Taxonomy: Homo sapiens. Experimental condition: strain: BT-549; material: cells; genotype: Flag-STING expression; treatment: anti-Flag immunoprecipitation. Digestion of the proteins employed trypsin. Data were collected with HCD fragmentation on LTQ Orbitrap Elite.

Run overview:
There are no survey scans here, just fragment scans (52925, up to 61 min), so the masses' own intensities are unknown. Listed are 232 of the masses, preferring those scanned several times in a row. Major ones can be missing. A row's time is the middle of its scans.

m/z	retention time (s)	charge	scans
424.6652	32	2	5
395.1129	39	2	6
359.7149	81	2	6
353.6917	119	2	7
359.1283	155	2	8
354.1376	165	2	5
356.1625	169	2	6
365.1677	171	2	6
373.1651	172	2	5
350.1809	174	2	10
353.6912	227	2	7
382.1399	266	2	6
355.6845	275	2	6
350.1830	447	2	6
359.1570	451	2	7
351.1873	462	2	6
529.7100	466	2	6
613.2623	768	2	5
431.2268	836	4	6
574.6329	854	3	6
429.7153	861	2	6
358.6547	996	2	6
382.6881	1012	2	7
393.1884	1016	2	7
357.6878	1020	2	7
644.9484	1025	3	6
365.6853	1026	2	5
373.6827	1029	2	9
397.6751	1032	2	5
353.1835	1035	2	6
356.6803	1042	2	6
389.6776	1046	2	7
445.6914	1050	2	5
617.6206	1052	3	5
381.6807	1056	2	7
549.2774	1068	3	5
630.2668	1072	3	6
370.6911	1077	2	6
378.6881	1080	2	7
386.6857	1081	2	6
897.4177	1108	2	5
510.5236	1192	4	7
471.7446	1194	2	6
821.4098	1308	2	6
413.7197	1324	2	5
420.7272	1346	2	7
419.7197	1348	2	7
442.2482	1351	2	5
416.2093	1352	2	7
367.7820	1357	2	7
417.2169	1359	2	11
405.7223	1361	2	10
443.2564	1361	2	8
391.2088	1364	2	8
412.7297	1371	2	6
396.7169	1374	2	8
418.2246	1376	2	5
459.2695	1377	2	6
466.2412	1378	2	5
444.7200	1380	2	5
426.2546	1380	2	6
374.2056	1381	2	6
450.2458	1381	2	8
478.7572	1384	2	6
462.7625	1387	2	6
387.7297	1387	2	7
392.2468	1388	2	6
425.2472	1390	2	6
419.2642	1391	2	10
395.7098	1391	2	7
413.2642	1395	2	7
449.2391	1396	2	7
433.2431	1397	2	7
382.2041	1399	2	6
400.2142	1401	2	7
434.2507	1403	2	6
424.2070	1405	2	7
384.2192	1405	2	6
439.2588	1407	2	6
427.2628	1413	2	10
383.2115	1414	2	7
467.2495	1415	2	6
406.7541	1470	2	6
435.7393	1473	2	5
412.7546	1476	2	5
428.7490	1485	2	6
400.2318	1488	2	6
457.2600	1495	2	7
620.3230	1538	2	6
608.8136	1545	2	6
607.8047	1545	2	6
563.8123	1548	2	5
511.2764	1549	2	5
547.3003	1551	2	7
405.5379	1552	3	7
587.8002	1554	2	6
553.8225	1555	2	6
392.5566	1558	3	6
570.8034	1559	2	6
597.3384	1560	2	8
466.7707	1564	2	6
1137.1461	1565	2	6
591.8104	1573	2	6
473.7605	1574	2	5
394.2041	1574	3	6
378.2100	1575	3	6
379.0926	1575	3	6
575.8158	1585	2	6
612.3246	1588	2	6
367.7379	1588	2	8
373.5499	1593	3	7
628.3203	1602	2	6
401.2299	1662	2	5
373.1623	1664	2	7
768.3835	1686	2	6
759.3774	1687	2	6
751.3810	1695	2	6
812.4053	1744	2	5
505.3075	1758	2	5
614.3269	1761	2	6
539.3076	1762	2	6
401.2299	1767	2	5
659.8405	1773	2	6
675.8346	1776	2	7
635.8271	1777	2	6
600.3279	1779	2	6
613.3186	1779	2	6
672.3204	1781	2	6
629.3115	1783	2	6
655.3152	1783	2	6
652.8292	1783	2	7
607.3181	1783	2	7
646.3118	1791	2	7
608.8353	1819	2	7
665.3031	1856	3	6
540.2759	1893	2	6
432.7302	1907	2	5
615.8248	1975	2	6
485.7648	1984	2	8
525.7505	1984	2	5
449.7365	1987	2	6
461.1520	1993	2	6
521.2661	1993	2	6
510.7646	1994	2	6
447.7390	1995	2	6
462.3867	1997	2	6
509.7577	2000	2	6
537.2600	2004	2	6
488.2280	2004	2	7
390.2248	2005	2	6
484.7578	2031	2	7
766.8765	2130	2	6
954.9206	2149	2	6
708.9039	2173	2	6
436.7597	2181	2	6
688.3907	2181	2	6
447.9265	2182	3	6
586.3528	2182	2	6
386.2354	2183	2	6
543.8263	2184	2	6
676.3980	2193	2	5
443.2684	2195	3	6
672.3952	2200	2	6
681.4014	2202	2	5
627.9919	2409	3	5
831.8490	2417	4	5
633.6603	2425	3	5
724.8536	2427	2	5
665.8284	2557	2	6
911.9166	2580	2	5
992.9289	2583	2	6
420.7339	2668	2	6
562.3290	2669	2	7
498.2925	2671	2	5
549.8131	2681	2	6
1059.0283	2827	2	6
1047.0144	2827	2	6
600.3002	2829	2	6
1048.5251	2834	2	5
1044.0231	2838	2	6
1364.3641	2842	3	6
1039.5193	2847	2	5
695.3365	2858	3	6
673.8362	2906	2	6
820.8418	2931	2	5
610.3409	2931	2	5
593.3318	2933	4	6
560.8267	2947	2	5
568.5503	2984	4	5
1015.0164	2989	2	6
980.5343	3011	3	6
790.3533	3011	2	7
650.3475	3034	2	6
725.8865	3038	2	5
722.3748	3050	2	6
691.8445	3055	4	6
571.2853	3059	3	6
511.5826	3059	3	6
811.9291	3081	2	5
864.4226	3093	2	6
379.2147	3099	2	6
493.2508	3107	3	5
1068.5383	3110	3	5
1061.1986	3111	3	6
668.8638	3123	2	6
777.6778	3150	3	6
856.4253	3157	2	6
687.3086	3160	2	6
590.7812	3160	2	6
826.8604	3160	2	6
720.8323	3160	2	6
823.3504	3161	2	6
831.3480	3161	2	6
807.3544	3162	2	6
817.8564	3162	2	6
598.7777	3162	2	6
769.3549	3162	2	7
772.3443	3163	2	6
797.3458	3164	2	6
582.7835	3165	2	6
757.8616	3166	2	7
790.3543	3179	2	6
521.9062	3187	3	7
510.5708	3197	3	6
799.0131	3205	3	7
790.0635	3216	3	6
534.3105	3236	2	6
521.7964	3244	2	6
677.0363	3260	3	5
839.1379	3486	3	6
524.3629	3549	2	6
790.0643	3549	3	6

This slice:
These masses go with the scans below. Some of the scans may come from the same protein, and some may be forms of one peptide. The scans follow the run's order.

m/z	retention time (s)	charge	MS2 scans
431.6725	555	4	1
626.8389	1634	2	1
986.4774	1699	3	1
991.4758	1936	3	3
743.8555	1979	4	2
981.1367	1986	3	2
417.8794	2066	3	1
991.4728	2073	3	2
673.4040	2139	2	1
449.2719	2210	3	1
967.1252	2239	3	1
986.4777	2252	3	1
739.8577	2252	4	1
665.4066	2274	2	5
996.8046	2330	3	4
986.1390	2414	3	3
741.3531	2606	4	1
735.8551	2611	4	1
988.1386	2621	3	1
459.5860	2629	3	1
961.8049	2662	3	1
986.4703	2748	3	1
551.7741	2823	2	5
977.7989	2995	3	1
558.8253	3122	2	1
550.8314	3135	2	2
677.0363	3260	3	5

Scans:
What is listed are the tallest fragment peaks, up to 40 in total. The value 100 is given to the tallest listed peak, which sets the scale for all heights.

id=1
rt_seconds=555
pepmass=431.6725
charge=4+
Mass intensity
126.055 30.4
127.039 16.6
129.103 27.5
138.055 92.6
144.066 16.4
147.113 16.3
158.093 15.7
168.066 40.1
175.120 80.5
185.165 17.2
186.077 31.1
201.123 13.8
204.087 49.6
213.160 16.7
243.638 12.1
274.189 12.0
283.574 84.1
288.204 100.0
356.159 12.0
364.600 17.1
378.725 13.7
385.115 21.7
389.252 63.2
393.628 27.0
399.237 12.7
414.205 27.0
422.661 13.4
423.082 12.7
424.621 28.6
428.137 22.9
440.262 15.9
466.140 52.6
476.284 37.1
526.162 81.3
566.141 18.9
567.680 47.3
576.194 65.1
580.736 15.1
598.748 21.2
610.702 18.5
Plausible peptides: no reliable match

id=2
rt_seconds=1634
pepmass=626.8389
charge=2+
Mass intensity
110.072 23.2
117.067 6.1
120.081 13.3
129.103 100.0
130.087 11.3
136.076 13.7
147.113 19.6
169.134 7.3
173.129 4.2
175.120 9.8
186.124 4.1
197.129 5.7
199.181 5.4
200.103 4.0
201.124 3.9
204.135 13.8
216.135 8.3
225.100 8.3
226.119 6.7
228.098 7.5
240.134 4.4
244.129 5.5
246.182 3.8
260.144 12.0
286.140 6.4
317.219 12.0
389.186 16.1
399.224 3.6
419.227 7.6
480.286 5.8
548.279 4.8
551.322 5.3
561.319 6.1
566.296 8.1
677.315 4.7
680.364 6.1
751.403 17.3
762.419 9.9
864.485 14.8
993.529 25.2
Plausible peptides:
  MKEIAEAYLGK, firm
Peak labels:
147.113 y1
204.135 y2
317.219 y3
480.286 y4
551.322 y5
680.364 y6
751.403 y7
864.485 y8
993.529 y9
561.319 y10(2+)
260.144 b2
389.186 b3
129.103 y1-H2O
130.087 y1-NH3
186.124 y2-H2O
136.076 imm. Y

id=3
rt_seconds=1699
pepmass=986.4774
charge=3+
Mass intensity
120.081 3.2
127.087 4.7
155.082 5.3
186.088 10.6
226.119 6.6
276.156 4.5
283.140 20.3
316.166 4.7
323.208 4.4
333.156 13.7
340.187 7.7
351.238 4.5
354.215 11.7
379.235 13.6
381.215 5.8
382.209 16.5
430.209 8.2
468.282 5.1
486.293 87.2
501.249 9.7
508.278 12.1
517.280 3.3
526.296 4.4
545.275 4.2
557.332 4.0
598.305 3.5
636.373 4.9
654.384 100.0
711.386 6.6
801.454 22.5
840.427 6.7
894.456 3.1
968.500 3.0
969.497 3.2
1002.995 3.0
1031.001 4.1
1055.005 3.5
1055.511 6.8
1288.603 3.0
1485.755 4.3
Plausible peptides: no reliable match

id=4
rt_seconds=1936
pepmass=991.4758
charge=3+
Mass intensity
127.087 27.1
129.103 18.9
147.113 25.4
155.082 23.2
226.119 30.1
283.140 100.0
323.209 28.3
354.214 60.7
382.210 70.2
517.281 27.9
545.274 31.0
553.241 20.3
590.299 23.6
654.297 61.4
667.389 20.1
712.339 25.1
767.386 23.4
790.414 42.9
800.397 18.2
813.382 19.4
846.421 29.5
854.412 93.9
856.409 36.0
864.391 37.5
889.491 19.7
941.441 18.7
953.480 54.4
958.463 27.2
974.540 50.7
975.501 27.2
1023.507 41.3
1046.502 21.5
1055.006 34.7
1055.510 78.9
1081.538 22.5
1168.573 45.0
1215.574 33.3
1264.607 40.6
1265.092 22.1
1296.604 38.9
Plausible peptides:
  GPQVYTM[Oxidation]APPKEEMTQSQVSITC[Carbamidomethyl]M[Oxidation]VK, firm
Peak labels:
147.113 y1
654.297 y5
767.386 y6
854.412 y7
953.480 y8
1081.538 y9
1168.573 y10
1055.006 y18(2+)
155.082 b2
283.140 b3
382.210 b4
545.274 b5
864.391 b8
129.103 y1-H2O
590.299 y5-CH4SO
790.414 y7-CH4SO
1046.502 y18-NH3(2+)
800.397 b8-CH4SO
127.087 a2
354.214 a4
517.281 a5
226.119 PQ internal
323.209 PPK internal
712.339 PPKEEM internal
1055.510 y18(2+) 13C

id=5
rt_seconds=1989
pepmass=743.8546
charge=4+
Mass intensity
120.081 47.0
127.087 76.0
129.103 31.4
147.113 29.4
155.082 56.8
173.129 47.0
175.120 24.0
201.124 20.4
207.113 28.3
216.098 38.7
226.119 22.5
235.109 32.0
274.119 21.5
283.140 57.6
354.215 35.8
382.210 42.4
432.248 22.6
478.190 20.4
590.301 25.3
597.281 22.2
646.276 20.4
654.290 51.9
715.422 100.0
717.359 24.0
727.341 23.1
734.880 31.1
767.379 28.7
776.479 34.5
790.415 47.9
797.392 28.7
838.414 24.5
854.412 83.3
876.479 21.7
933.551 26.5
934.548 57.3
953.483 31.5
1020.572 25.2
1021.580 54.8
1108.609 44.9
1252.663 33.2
Plausible peptides:
  GPQVYTM[Oxidation]APPKEEMTQSQVSITC[Carbamidomethyl]M[Oxidation]VK, tentative
  GPQVYTMAPPKEEM[Oxidation]TQSQVSITC[Carbamidomethyl]M[Oxidation]VK, tentative
Peak labels for the first candidate:
147.113 y1
654.290 y5
767.379 y6
854.412 y7
953.483 y8
155.082 b2
283.140 b3
382.210 b4
129.103 y1-H2O
590.301 y5-CH4SO
790.415 y7-CH4SO
127.087 a2
354.215 a4

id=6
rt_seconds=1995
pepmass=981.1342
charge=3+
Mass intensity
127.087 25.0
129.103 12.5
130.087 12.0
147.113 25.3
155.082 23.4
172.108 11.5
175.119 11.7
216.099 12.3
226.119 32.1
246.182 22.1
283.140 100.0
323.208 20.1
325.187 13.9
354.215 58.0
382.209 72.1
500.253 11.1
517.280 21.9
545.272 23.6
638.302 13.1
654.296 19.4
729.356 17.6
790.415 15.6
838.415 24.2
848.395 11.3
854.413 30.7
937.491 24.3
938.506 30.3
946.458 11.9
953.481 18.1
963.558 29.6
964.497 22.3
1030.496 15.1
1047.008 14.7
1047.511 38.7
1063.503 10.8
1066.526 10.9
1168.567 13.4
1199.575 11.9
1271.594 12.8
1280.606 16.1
Compared with scan 4, the neutral mass is about 31.02 Da lighter. The peaks in common include that scan's b2, b3, b4, b5 and y1.
Plausible peptides:
  GPQVYTMAPPKEEMTQSQ[Deamidated]VSITC[Carbamidomethyl]MVK, good
Peak labels:
147.113 y1
246.182 y2
638.302 y5
838.415 y7
937.491 y8
1066.526 y9
1047.511 y18(2+)
1280.606 y22(2+)
155.082 b2
283.140 b3
382.209 b4
545.272 b5
848.395 b8
129.103 y1-H2O
130.087 y1-NH3
1271.594 y22-H2O(2+)
127.087 a2
354.215 a4
517.280 a5
216.099 QS internal
226.119 PQ internal
323.208 PPK internal
325.187 PQV internal

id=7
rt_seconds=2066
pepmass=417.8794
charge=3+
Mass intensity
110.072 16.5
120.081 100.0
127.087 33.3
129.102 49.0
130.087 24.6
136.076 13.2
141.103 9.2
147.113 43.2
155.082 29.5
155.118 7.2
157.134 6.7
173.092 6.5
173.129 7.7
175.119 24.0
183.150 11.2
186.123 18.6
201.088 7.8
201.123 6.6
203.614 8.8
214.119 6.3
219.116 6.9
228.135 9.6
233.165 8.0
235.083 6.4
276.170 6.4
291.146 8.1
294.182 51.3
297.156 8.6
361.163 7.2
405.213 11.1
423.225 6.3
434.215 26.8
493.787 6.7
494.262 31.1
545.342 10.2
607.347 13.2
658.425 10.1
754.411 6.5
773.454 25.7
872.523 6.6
Plausible peptides:
  M[Oxidation]VNHFIAEFK, tentative
  MVNH[Oxidation]FIAEFK, speculative
Peak labels for the first candidate:
147.113 y1
294.182 y2
423.225 y3
494.262 y4
607.347 y5
754.411 y6
129.102 y1-H2O
130.087 y1-NH3
276.170 y2-H2O
405.213 y3-H2O
297.156 b3-CH4SO
434.215 b4-CH4SO
219.116 a2
173.092 AE-CO internal
186.123 VN-CO internal
201.088 AE internal
214.119 VN internal
110.072 imm. H
120.081 imm. F

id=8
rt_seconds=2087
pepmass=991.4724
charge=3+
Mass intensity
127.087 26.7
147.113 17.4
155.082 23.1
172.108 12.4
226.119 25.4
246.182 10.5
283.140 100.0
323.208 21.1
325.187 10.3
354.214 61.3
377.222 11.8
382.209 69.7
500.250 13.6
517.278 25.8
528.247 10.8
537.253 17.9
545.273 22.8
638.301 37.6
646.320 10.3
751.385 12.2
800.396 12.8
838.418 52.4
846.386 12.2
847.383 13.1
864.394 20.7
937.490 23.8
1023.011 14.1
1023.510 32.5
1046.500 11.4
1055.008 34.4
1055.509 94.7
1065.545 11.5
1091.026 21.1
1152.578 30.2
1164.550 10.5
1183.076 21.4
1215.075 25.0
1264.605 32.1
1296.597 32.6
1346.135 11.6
The same precursor as scan 4, but 3 min later. A modification may sit on another residue here, which would move the fragments between the two sites. The peaks in common include scan 4's b2, b3, b4, b5, b8, y1 and y18(2+).
Plausible peptides:
  GPQVYTM[Oxidation]APPKEEM[Oxidation]TQSQVSITC[Carbamidomethyl]MVK, firm
Peak labels:
147.113 y1
246.182 y2
377.222 y3
537.253 y4
638.301 y5
751.385 y6
838.418 y7
937.490 y8
1065.545 y9
1152.578 y10
1055.008 y18(2+)
155.082 b2
283.140 b3
382.209 b4
545.273 b5
646.320 b6
864.394 b8
1023.011 y18-CH4SO(2+)
1046.500 y18-NH3(2+)
528.247 b5-NH3
800.396 b8-CH4SO
846.386 b8-H2O
127.087 a2
354.214 a4
517.278 a5
226.119 PQ internal
323.208 PPK internal
325.187 PQV internal
847.383 b8-H2O 13C
1023.510 y18-CH4SO(2+) 13C

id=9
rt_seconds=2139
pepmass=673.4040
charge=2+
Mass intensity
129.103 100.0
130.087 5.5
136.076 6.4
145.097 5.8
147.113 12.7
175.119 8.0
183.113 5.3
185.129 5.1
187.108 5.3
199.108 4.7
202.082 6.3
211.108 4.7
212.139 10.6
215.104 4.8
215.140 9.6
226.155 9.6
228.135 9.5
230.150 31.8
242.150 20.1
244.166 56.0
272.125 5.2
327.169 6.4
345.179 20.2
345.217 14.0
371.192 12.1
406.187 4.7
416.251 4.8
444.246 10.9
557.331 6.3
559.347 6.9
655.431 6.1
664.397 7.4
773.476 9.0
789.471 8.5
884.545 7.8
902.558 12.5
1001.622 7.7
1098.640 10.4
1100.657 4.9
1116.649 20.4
Plausible peptides: no peptide assigned

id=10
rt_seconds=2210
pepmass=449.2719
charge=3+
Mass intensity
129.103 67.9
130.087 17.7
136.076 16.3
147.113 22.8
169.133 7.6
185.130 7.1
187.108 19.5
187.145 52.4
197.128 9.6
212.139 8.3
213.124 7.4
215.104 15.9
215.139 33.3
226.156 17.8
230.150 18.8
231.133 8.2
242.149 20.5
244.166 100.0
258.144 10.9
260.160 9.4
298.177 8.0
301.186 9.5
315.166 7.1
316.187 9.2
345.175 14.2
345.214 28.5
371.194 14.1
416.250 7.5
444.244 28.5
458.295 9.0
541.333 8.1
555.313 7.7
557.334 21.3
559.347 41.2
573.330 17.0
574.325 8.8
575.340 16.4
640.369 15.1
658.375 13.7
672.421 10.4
Plausible peptides: none found

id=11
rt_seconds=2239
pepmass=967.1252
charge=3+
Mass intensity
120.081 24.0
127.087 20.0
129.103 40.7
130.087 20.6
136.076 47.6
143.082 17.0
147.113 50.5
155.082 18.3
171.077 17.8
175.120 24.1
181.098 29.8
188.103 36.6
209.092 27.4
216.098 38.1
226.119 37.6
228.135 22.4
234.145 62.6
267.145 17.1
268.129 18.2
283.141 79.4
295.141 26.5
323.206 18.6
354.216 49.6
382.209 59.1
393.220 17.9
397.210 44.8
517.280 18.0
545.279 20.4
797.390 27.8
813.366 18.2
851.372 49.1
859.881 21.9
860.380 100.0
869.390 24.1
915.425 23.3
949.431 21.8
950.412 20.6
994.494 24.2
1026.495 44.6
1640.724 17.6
Relative to scan 8, this peptide measures about 73.04 Da lighter. The peaks in common include scan 8's b2, b3, b4, b5 and y1.
Plausible peptides:
  GPQVYTMAPPKEEMTQSQVSITCM[Oxidation]VK, good
Peak labels:
147.113 y1
393.220 y3
797.390 y7
1026.495 y18(2+)
155.082 b2
283.141 b3
382.209 b4
545.279 b5
129.103 y1-H2O
130.087 y1-NH3
994.494 y18-CH4SO(2+)
127.087 a2
354.216 a4
517.280 a5
323.206 PPK internal
136.076 imm. Y

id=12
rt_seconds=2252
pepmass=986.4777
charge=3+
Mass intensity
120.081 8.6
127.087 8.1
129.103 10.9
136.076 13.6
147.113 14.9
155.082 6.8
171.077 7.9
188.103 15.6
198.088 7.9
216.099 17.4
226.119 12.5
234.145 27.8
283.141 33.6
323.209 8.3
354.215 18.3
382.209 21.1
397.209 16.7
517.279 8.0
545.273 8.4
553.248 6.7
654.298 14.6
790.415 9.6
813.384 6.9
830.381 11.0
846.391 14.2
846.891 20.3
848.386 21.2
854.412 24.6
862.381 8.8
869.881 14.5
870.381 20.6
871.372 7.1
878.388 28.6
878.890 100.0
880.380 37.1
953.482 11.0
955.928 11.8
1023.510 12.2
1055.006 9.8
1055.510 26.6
Plausible peptides:
  GPQVYTMAPPKEEMTQSQVSITC[Carbamidomethyl]M[Oxidation]VK at M+1, good
Peak labels:
147.113 y1
553.248 y4
654.298 y5
854.412 y7
953.482 y8
1055.006 y18(2+)
155.082 b2
283.141 b3
382.209 b4
545.273 b5
129.103 y1-H2O
790.415 y7-CH4SO
830.381 b8-H2O
127.087 a2
354.215 a4
517.279 a5
323.209 PPK internal
136.076 imm. Y
1055.510 y18(2+) 13C

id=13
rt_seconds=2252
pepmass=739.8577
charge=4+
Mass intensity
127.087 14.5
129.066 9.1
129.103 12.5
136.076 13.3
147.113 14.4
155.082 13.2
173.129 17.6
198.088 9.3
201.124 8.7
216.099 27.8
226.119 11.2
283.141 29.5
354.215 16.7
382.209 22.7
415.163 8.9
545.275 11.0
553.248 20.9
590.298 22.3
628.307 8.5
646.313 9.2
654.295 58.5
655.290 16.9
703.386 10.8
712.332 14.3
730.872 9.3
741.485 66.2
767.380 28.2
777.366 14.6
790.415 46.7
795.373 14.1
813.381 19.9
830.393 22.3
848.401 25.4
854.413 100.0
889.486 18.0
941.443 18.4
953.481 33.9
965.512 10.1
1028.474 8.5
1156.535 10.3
Compared with scan 8, this peptide measures about 15.99 Da lighter. Shared peaks include scan 8's b2, b3, b4, b5 and y1. Shifted by that mass: scan 8's b8 to 848.401.
Plausible peptides:
  GPQVYTMAPPKEEMTQSQVSITC[Carbamidomethyl]M[Oxidation]VK, firm
Peak labels:
147.113 y1
553.248 y4
654.295 y5
767.380 y6
854.413 y7
953.481 y8
155.082 b2
283.141 b3
382.209 b4
545.275 b5
777.366 b7
848.401 b8
129.103 y1-H2O
590.298 y5-CH4SO
703.386 y6-CH4SO
790.415 y7-CH4SO
889.486 y8-CH4SO
628.307 b6-H2O
830.393 b8-H2O
127.087 a2
354.215 a4
173.129 SI-CO internal
198.088 QS-H2O internal
201.124 SI internal
216.099 QS internal
226.119 PQ internal
712.332 PPKEEM internal
136.076 imm. Y

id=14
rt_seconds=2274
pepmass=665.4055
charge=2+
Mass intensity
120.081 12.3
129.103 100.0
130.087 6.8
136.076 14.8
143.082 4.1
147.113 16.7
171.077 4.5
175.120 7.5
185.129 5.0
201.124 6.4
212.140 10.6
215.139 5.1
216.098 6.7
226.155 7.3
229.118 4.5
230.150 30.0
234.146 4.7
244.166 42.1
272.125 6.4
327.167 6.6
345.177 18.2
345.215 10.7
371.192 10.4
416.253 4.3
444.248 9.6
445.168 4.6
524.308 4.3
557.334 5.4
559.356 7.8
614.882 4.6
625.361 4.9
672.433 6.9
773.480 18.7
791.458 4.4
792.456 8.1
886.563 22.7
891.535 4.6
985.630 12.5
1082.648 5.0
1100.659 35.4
Plausible peptides:
  TKDVLTITLTPK, firm
Peak labels:
147.113 y1
244.166 y2
345.215 y3
672.433 y6
773.480 y7
886.563 y8
985.630 y9
1100.659 y10
614.882 y11(2+)
230.150 b2
345.177 b3
444.248 b4
557.334 b5
129.103 y1-H2O
130.087 y1-NH3
226.155 y2-H2O
1082.648 y10-H2O
212.140 b2-H2O
327.167 b3-H2O
416.253 a4
215.139 LT internal

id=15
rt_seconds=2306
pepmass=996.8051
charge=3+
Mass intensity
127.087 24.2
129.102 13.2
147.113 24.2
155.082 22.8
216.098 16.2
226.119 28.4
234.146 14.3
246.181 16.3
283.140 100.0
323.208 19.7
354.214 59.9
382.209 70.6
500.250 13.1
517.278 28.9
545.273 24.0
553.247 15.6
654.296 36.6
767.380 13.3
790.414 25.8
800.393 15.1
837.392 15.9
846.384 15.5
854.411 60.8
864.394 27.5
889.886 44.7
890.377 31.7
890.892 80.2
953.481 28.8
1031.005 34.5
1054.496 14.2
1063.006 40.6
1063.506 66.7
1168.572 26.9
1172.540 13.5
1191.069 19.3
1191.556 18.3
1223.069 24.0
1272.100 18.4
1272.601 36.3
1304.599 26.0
Plausible peptides:
  GPQVYTMAPPKEEM[Dioxidation]TQSQVSITC[Carbamidomethyl]M[Oxidation]VK, speculative
  GPQVYTM[Dioxidation]APPKEEMTQSQVSITC[Carbamidomethyl]M[Oxidation]VK, speculative
Peak labels for the first candidate:
147.113 y1
246.181 y2
553.247 y4
654.296 y5
767.380 y6
854.411 y7
953.481 y8
1168.572 y10
155.082 b2
283.140 b3
382.209 b4
545.273 b5
129.102 y1-H2O
790.414 y7-CH4SO
837.392 y7-NH3
127.087 a2
354.214 a4
517.278 a5
323.208 PPK internal

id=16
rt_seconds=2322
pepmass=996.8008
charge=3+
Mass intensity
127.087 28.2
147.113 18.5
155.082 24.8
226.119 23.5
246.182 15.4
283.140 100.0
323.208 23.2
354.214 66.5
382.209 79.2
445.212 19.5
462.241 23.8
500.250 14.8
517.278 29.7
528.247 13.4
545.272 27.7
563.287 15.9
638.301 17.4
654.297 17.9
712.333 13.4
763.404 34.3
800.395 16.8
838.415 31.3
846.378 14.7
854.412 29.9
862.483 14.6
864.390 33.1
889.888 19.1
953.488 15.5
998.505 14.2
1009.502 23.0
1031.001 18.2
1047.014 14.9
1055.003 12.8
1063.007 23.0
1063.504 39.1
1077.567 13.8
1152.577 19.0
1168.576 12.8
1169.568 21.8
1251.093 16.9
Plausible peptides:
  GPQVYTM[Oxidation]APPKEEM[Dioxidation]TQSQVSITC[Carbamidomethyl]MVK, speculative
Peak labels:
147.113 y1
246.182 y2
638.301 y5
838.415 y7
1152.577 y10
1063.007 y18(2+)
155.082 b2
283.140 b3
382.209 b4
545.272 b5
864.390 b8
528.247 b5-NH3
800.395 b8-CH4SO
846.378 b8-H2O
1168.576 b11-H2O
1169.568 b11-NH3
127.087 a2
354.214 a4
517.278 a5
226.119 PQ internal
323.208 PPK internal
1063.504 y18(2+) 13C

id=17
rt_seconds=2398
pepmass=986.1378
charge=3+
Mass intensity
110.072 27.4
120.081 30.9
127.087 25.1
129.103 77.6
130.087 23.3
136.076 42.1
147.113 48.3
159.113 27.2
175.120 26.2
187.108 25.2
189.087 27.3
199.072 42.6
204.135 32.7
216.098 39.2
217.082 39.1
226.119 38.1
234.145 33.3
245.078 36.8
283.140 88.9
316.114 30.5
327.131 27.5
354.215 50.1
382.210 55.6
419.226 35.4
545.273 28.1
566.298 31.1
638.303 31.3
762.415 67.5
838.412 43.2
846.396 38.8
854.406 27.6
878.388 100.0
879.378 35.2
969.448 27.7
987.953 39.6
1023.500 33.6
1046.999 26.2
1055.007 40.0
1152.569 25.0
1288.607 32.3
The same neutral mass as scan 13, at another charge, but 2 min later. A modification may sit on another residue here, which would move the fragments between the two sites. Shared peaks include scan 13's b3, b4, b5 and y1.
Plausible peptides:
  GPQVYTMAPPKEEM[Oxidation]TQSQVSITC[Carbamidomethyl]MVK, fair
  GPQVYTM[Oxidation]APPKEEMTQSQVSITC[Carbamidomethyl]MVK, speculative
Peak labels for the first candidate:
147.113 y1
638.303 y5
838.412 y7
1152.569 y10
1055.007 y18(2+)
283.140 b3
382.210 b4
545.273 b5
129.103 y1-H2O
130.087 y1-NH3
127.087 a2
354.215 a4
136.076 imm. Y

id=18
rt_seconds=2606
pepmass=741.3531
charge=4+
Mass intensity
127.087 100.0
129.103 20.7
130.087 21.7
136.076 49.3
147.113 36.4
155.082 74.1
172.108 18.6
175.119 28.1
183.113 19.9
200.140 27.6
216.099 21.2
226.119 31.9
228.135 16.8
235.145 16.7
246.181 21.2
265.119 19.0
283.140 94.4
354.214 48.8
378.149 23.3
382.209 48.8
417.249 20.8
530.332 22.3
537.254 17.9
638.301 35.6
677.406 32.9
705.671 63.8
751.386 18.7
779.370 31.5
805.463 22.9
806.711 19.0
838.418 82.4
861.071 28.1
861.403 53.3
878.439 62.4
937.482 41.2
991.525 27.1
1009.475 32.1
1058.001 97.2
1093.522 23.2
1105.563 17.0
Relative to scan 13, this peptide measures about 5.98 Da heavier. The peaks in common include that scan's b2, b3, b4 and y1.
Plausible peptides:
  GPQVYTMAPPKEEMTQSQVSITC[Carbamidomethyl]MVK + a sodium ion in place of a proton (+21.982 Da) (site open), good
Peak labels:
147.113 y1
246.181 y2
537.254 y4
638.301 y5
751.386 y6
838.418 y7
937.482 y8
1009.475 y17(2+)
1058.001 y18(2+)
705.671 y18(3+)
1093.522 y19(2+)
806.711 y21(3+)
861.071 y22(3+)
155.082 b2
283.140 b3
382.209 b4
129.103 y1-H2O
130.087 y1-NH3
127.087 a2
354.214 a4
200.140 QV-CO internal
216.099 QS internal
226.119 PQ internal
228.135 QV internal
265.119 YT internal
136.076 imm. Y
861.403 y22(3+) 13C

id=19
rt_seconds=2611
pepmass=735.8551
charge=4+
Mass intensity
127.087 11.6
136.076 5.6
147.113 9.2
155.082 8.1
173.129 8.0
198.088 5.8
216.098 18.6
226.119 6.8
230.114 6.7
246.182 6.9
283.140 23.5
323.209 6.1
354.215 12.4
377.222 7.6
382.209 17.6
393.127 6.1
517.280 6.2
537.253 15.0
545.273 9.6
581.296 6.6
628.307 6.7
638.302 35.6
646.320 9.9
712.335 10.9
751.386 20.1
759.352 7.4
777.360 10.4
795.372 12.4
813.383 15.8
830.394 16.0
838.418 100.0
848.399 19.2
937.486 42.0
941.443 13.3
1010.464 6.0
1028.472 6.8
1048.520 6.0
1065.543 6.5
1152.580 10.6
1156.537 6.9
Against scan 6, the neutral mass is about 0.99 Da lighter. Shared peaks include scan 6's b4, b5, b8, y1, y2, y5, y7 and y8. Moved by the same mass: that scan's y9 to 1065.543.
Plausible peptides:
  GPQVYTMAPPKEEMTQSQVSITC[Carbamidomethyl]MVK, firm
Peak labels:
147.113 y1
246.182 y2
377.222 y3
537.253 y4
638.302 y5
751.386 y6
838.418 y7
937.486 y8
1065.543 y9
1152.580 y10
155.082 b2
283.140 b3
382.209 b4
545.273 b5
646.320 b6
777.360 b7
848.399 b8
1048.520 y9-NH3
941.443 y16-NH3(2+)
628.307 b6-H2O
759.352 b7-H2O
830.394 b8-H2O
127.087 a2
354.215 a4
517.280 a5
198.088 QS-H2O internal
216.098 QS internal
226.119 PQ internal
230.114 TQ internal
323.209 PPK internal
393.127 TC[Carbamidomethyl]M internal
581.296 PPKEE internal
712.335 PPKEEM internal
136.076 imm. Y

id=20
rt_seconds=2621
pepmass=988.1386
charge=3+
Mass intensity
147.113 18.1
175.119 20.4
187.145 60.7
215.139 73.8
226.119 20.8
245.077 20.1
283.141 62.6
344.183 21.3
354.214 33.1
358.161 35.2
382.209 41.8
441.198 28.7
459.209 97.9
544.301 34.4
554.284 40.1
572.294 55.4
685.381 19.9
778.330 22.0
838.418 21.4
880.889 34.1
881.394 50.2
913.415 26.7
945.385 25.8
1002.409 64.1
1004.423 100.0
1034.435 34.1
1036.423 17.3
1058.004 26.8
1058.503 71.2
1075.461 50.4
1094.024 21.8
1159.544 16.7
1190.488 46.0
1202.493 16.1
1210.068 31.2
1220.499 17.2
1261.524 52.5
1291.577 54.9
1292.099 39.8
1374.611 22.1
Plausible peptides:
  GPQVYTMAPPKEEMTQSQVSITC[Carbamidomethyl]MVK with a sodium ion in place of a proton (+21.982 Da) (unlocalised), tentative
Peak labels:
147.113 y1
838.418 y7
1058.004 y18(2+)
283.141 b3
382.209 b4
354.214 a4

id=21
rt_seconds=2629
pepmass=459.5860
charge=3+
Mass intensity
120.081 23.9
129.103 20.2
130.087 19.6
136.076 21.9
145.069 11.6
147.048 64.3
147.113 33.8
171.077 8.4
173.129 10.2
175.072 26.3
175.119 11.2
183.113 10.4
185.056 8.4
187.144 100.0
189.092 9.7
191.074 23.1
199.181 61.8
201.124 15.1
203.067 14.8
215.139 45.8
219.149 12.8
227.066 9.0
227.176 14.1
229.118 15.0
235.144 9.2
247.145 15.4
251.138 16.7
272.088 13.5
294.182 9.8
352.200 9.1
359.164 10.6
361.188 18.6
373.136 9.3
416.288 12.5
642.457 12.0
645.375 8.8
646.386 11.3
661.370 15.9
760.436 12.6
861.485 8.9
Plausible peptides:
  LLDSSTVTH[Oxidation]LFK, fair
Peak labels:
147.113 y1
294.182 y2
661.370 y5
760.436 y6
861.485 y7
227.176 b2
129.103 y1-H2O
130.087 y1-NH3
199.181 a2
120.081 imm. F

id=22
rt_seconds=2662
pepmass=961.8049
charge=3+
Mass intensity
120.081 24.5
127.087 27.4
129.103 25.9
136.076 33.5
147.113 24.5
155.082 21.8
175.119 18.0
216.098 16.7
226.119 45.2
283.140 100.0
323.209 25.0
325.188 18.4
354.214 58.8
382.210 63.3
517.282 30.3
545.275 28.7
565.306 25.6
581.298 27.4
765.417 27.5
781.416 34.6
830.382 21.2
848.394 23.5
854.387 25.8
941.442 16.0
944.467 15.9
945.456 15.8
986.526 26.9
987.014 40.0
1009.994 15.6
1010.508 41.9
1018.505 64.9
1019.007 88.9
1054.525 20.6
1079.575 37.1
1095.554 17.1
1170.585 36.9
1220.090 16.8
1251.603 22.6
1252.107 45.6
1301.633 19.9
Compared with scan 19, this peptide measures about 57.00 Da lighter. Recurring here: that scan's b2, b3, b4, b5, b8 and y1.
Plausible peptides:
  GPQVYTMAPPKEEMTQSQVSITCMVK, good
Peak labels:
147.113 y1
1095.554 y10
1018.505 y18(2+)
1251.603 y22(2+)
155.082 b2
283.140 b3
382.210 b4
545.275 b5
848.394 b8
945.456 b9
1170.585 b11
129.103 y1-H2O
1009.994 y18-NH3(2+)
830.382 b8-H2O
127.087 a2
354.214 a4
517.282 a5
216.098 QS internal
226.119 PQ internal
323.209 PPK internal
325.188 PQV internal
581.298 PPKEE internal
136.076 imm. Y
1019.007 y18(2+) 13C
1252.107 y22(2+) 13C

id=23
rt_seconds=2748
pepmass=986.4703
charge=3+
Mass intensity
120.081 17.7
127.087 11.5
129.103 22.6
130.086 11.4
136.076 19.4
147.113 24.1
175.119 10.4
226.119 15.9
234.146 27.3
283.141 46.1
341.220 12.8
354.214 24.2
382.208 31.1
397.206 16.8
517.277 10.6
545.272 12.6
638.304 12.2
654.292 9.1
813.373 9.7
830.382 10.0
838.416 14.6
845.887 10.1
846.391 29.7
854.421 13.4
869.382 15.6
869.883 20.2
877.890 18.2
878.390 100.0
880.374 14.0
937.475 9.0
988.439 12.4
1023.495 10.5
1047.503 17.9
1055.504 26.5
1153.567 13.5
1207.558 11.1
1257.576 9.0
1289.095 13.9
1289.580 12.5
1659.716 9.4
Plausible peptides:
  GPQVYTMAPPKEEM[Oxidation]TQSQ[Deamidated]VSITC[Carbamidomethyl]MVK, tentative
  GPQVYTM[Oxidation]APPKEEMTQSQ[Deamidated]VSITC[Carbamidomethyl]MVK, speculative
  GPQVYTMAP[Oxidation]PKEEMTQSQ[Deamidated]VSITC[Carbamidomethyl]MVK, speculative
  GPQVYTMAPP[Oxidation]KEEMTQSQ[Deamidated]VSITC[Carbamidomethyl]MVK, speculative
Peak labels for the first candidate:
147.113 y1
638.304 y5
838.416 y7
937.475 y8
1153.567 y10
1055.504 y18(2+)
283.141 b3
382.208 b4
545.272 b5
129.103 y1-H2O
130.086 y1-NH3
1023.495 y18-CH4SO(2+)
830.382 b8-H2O
1659.716 b15-NH3
127.087 a2
354.214 a4
517.277 a5
136.076 imm. Y

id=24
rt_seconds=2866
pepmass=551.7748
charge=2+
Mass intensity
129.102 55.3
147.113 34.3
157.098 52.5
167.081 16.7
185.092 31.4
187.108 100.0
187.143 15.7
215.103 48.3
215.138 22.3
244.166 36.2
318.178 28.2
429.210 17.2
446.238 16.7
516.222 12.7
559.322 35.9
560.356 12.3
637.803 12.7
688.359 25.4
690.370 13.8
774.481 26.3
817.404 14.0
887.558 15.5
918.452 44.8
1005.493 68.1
Plausible peptides:
  PSTEELQGNK, firm
Peak labels:
147.113 y1
318.178 y3
446.238 y4
559.322 y5
688.359 y6
817.404 y7
918.452 y8
1005.493 y9
185.092 b2
129.102 y1-H2O
429.210 y4-NH3
167.081 b2-H2O
157.098 a2

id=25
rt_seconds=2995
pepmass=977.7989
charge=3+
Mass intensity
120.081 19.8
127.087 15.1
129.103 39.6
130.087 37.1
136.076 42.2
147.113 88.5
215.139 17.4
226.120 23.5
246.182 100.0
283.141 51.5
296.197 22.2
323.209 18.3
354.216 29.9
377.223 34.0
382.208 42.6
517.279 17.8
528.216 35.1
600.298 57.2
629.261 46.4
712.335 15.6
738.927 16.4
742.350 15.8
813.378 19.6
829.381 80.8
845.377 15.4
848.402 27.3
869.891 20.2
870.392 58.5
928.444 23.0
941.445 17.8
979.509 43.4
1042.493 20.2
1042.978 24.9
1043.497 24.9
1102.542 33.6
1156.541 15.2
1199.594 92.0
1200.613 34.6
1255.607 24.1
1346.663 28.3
Plausible peptides:
  GPQVYTMAPPKEEMTQSQVSITC[Trioxidation]MVK, tentative
Peak labels:
147.113 y1
246.182 y2
377.223 y3
528.216 y4
629.261 y5
742.350 y6
829.381 y7
928.444 y8
283.141 b3
382.208 b4
848.402 b8
129.103 y1-H2O
130.087 y1-NH3
1043.497 b19-NH3(2+)
127.087 a2
354.216 a4
215.139 IT internal
226.120 PQ internal
323.209 PPK internal
712.335 PPKEEM internal
136.076 imm. Y

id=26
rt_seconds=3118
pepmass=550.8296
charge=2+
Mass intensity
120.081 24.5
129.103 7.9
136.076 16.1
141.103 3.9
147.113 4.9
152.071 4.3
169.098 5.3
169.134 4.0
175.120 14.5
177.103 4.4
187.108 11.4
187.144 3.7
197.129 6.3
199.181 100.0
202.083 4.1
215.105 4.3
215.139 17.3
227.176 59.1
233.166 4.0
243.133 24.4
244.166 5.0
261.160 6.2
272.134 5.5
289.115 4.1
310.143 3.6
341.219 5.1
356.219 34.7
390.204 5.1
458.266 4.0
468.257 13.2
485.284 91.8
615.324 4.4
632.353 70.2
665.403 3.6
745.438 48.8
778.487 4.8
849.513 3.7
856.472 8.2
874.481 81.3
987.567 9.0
Plausible peptides:
  LLELFPVNR, firm
Peak labels:
175.120 y1
485.284 y4
632.353 y5
745.438 y6
874.481 y7
987.567 y8
227.176 b2
356.219 b3
272.134 y2-NH3
468.257 y4-NH3
615.324 y5-NH3
856.472 y7-H2O
199.181 a2
169.134 PV-CO internal
197.129 PV internal
215.139 LE-CO internal
233.166 LF-CO internal
243.133 LE internal
261.160 LF internal
390.204 ELF internal
120.081 imm. F

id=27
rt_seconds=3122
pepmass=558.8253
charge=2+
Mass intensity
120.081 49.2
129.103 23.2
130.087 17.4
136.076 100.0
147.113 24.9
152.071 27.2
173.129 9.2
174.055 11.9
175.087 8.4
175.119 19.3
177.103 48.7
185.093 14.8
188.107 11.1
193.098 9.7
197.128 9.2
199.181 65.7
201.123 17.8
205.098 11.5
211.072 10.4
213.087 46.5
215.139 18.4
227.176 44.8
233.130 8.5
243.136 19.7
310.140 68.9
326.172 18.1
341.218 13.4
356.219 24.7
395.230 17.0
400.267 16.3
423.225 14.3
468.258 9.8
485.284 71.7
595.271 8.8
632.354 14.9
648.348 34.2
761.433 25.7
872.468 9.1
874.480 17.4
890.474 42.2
Plausible peptides: unknown

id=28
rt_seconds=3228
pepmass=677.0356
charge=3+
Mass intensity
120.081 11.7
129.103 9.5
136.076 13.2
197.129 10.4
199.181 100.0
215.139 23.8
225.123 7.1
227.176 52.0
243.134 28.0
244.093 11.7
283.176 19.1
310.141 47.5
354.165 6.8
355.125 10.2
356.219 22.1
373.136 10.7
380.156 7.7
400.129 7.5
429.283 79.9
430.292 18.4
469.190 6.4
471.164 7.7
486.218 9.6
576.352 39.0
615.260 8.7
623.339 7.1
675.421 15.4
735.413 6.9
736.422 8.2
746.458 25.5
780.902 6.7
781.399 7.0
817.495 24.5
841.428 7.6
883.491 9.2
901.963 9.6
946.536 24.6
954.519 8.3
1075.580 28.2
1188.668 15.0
Plausible peptides:
  LLELFPVNRQSVDH[Oxidation]FAK, speculative
  LLELFP[Oxidation]VNRQSVDHFAK, speculative
Peak labels for the first candidate:
780.902 y13(2+)
901.963 y15(2+)
227.176 b2
356.219 b3
129.103 y1-H2O
199.181 a2
120.081 imm. F
781.399 y13(2+) 13C

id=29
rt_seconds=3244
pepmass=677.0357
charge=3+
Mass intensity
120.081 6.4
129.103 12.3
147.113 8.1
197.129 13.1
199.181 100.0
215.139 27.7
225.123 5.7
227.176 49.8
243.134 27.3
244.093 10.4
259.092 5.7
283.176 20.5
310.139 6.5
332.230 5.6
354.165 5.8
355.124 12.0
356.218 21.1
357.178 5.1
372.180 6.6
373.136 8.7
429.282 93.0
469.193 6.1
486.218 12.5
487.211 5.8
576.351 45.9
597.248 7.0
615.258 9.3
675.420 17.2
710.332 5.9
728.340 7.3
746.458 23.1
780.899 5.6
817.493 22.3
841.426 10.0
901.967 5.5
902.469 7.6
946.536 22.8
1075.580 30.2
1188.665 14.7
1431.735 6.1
Plausible peptides:
  LLELFPVNRQSVDH[Oxidation]FAK, speculative
  LLELFP[Oxidation]VNRQSVDHFAK, speculative
Peak labels for the first candidate:
147.113 y1
780.899 y13(2+)
901.967 y15(2+)
227.176 b2
356.218 b3
129.103 y1-H2O
199.181 a2
120.081 imm. F
902.469 y15(2+) 13C

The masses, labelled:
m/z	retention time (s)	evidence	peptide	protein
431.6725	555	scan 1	not assigned	-
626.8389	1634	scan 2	MKEIAEAYLGK	HSPA8
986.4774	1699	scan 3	not assigned	-
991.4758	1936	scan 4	GPQVYTM[Oxidation]APPKEEMTQSQVSITC[Carbamidomethyl]M[Oxidation]VK	-
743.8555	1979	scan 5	GPQVYTM[Oxidation]APPKEEMTQSQVSITC[Carbamidomethyl]M[Oxidation]VK (site uncertain)	-
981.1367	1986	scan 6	GPQVYTMAPPKEEMTQSQ[Deamidated]VSITC[Carbamidomethyl]MVK	-
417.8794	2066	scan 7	M[Oxidation]VNHFIAEFK (uncertain)	HSPA8, if the peptide is right
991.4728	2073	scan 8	GPQVYTM[Oxidation]APPKEEM[Oxidation]TQSQVSITC[Carbamidomethyl]MVK	-
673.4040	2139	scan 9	not assigned	-
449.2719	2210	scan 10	not assigned	-
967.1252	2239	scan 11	GPQVYTMAPPKEEMTQSQVSITCM[Oxidation]VK	-
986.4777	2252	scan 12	GPQVYTMAPPKEEMTQSQVSITC[Carbamidomethyl]M[Oxidation]VK at M+1	-
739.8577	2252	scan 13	GPQVYTMAPPKEEMTQSQVSITC[Carbamidomethyl]M[Oxidation]VK	-
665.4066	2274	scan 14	TKDVLTITLTPK	-
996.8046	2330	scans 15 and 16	GPQVYTM[Oxidation]APPKEEM[Dioxidation]TQSQVSITC[Carbamidomethyl]MVK (only a guess)	-
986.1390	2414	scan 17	GPQVYTMAPPKEEM[Oxidation]TQSQVSITC[Carbamidomethyl]MVK (site uncertain)	-
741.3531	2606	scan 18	GPQVYTMAPPKEEMTQSQVSITC[Carbamidomethyl]MVK + a sodium ion in place of a proton (+21.982 Da) (site open)	-
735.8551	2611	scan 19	GPQVYTMAPPKEEMTQSQVSITC[Carbamidomethyl]MVK	-
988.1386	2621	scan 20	GPQVYTMAPPKEEMTQSQVSITC[Carbamidomethyl]MVK + a sodium ion in place of a proton (+21.982 Da) (site open) (only a guess)	-
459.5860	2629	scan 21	LLDSSTVTH[Oxidation]LFK (uncertain)	PSMA6, if the peptide is right
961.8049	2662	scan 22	GPQVYTMAPPKEEMTQSQVSITCMVK	-
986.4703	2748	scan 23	GPQVYTMAPPKEEM[Oxidation]TQSQ[Deamidated]VSITC[Carbamidomethyl]MVK (site uncertain)	-
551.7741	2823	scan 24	PSTEELQGNK	-
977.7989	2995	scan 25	GPQVYTMAPPKEEMTQSQVSITC[Trioxidation]MVK (only a guess)	-
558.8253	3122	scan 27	not assigned	-
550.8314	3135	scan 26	LLELFPVNR	BZW2
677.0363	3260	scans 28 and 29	LLELFPVNRQSVDH[Oxidation]FAK (only a guess)	BZW2, if the peptide is right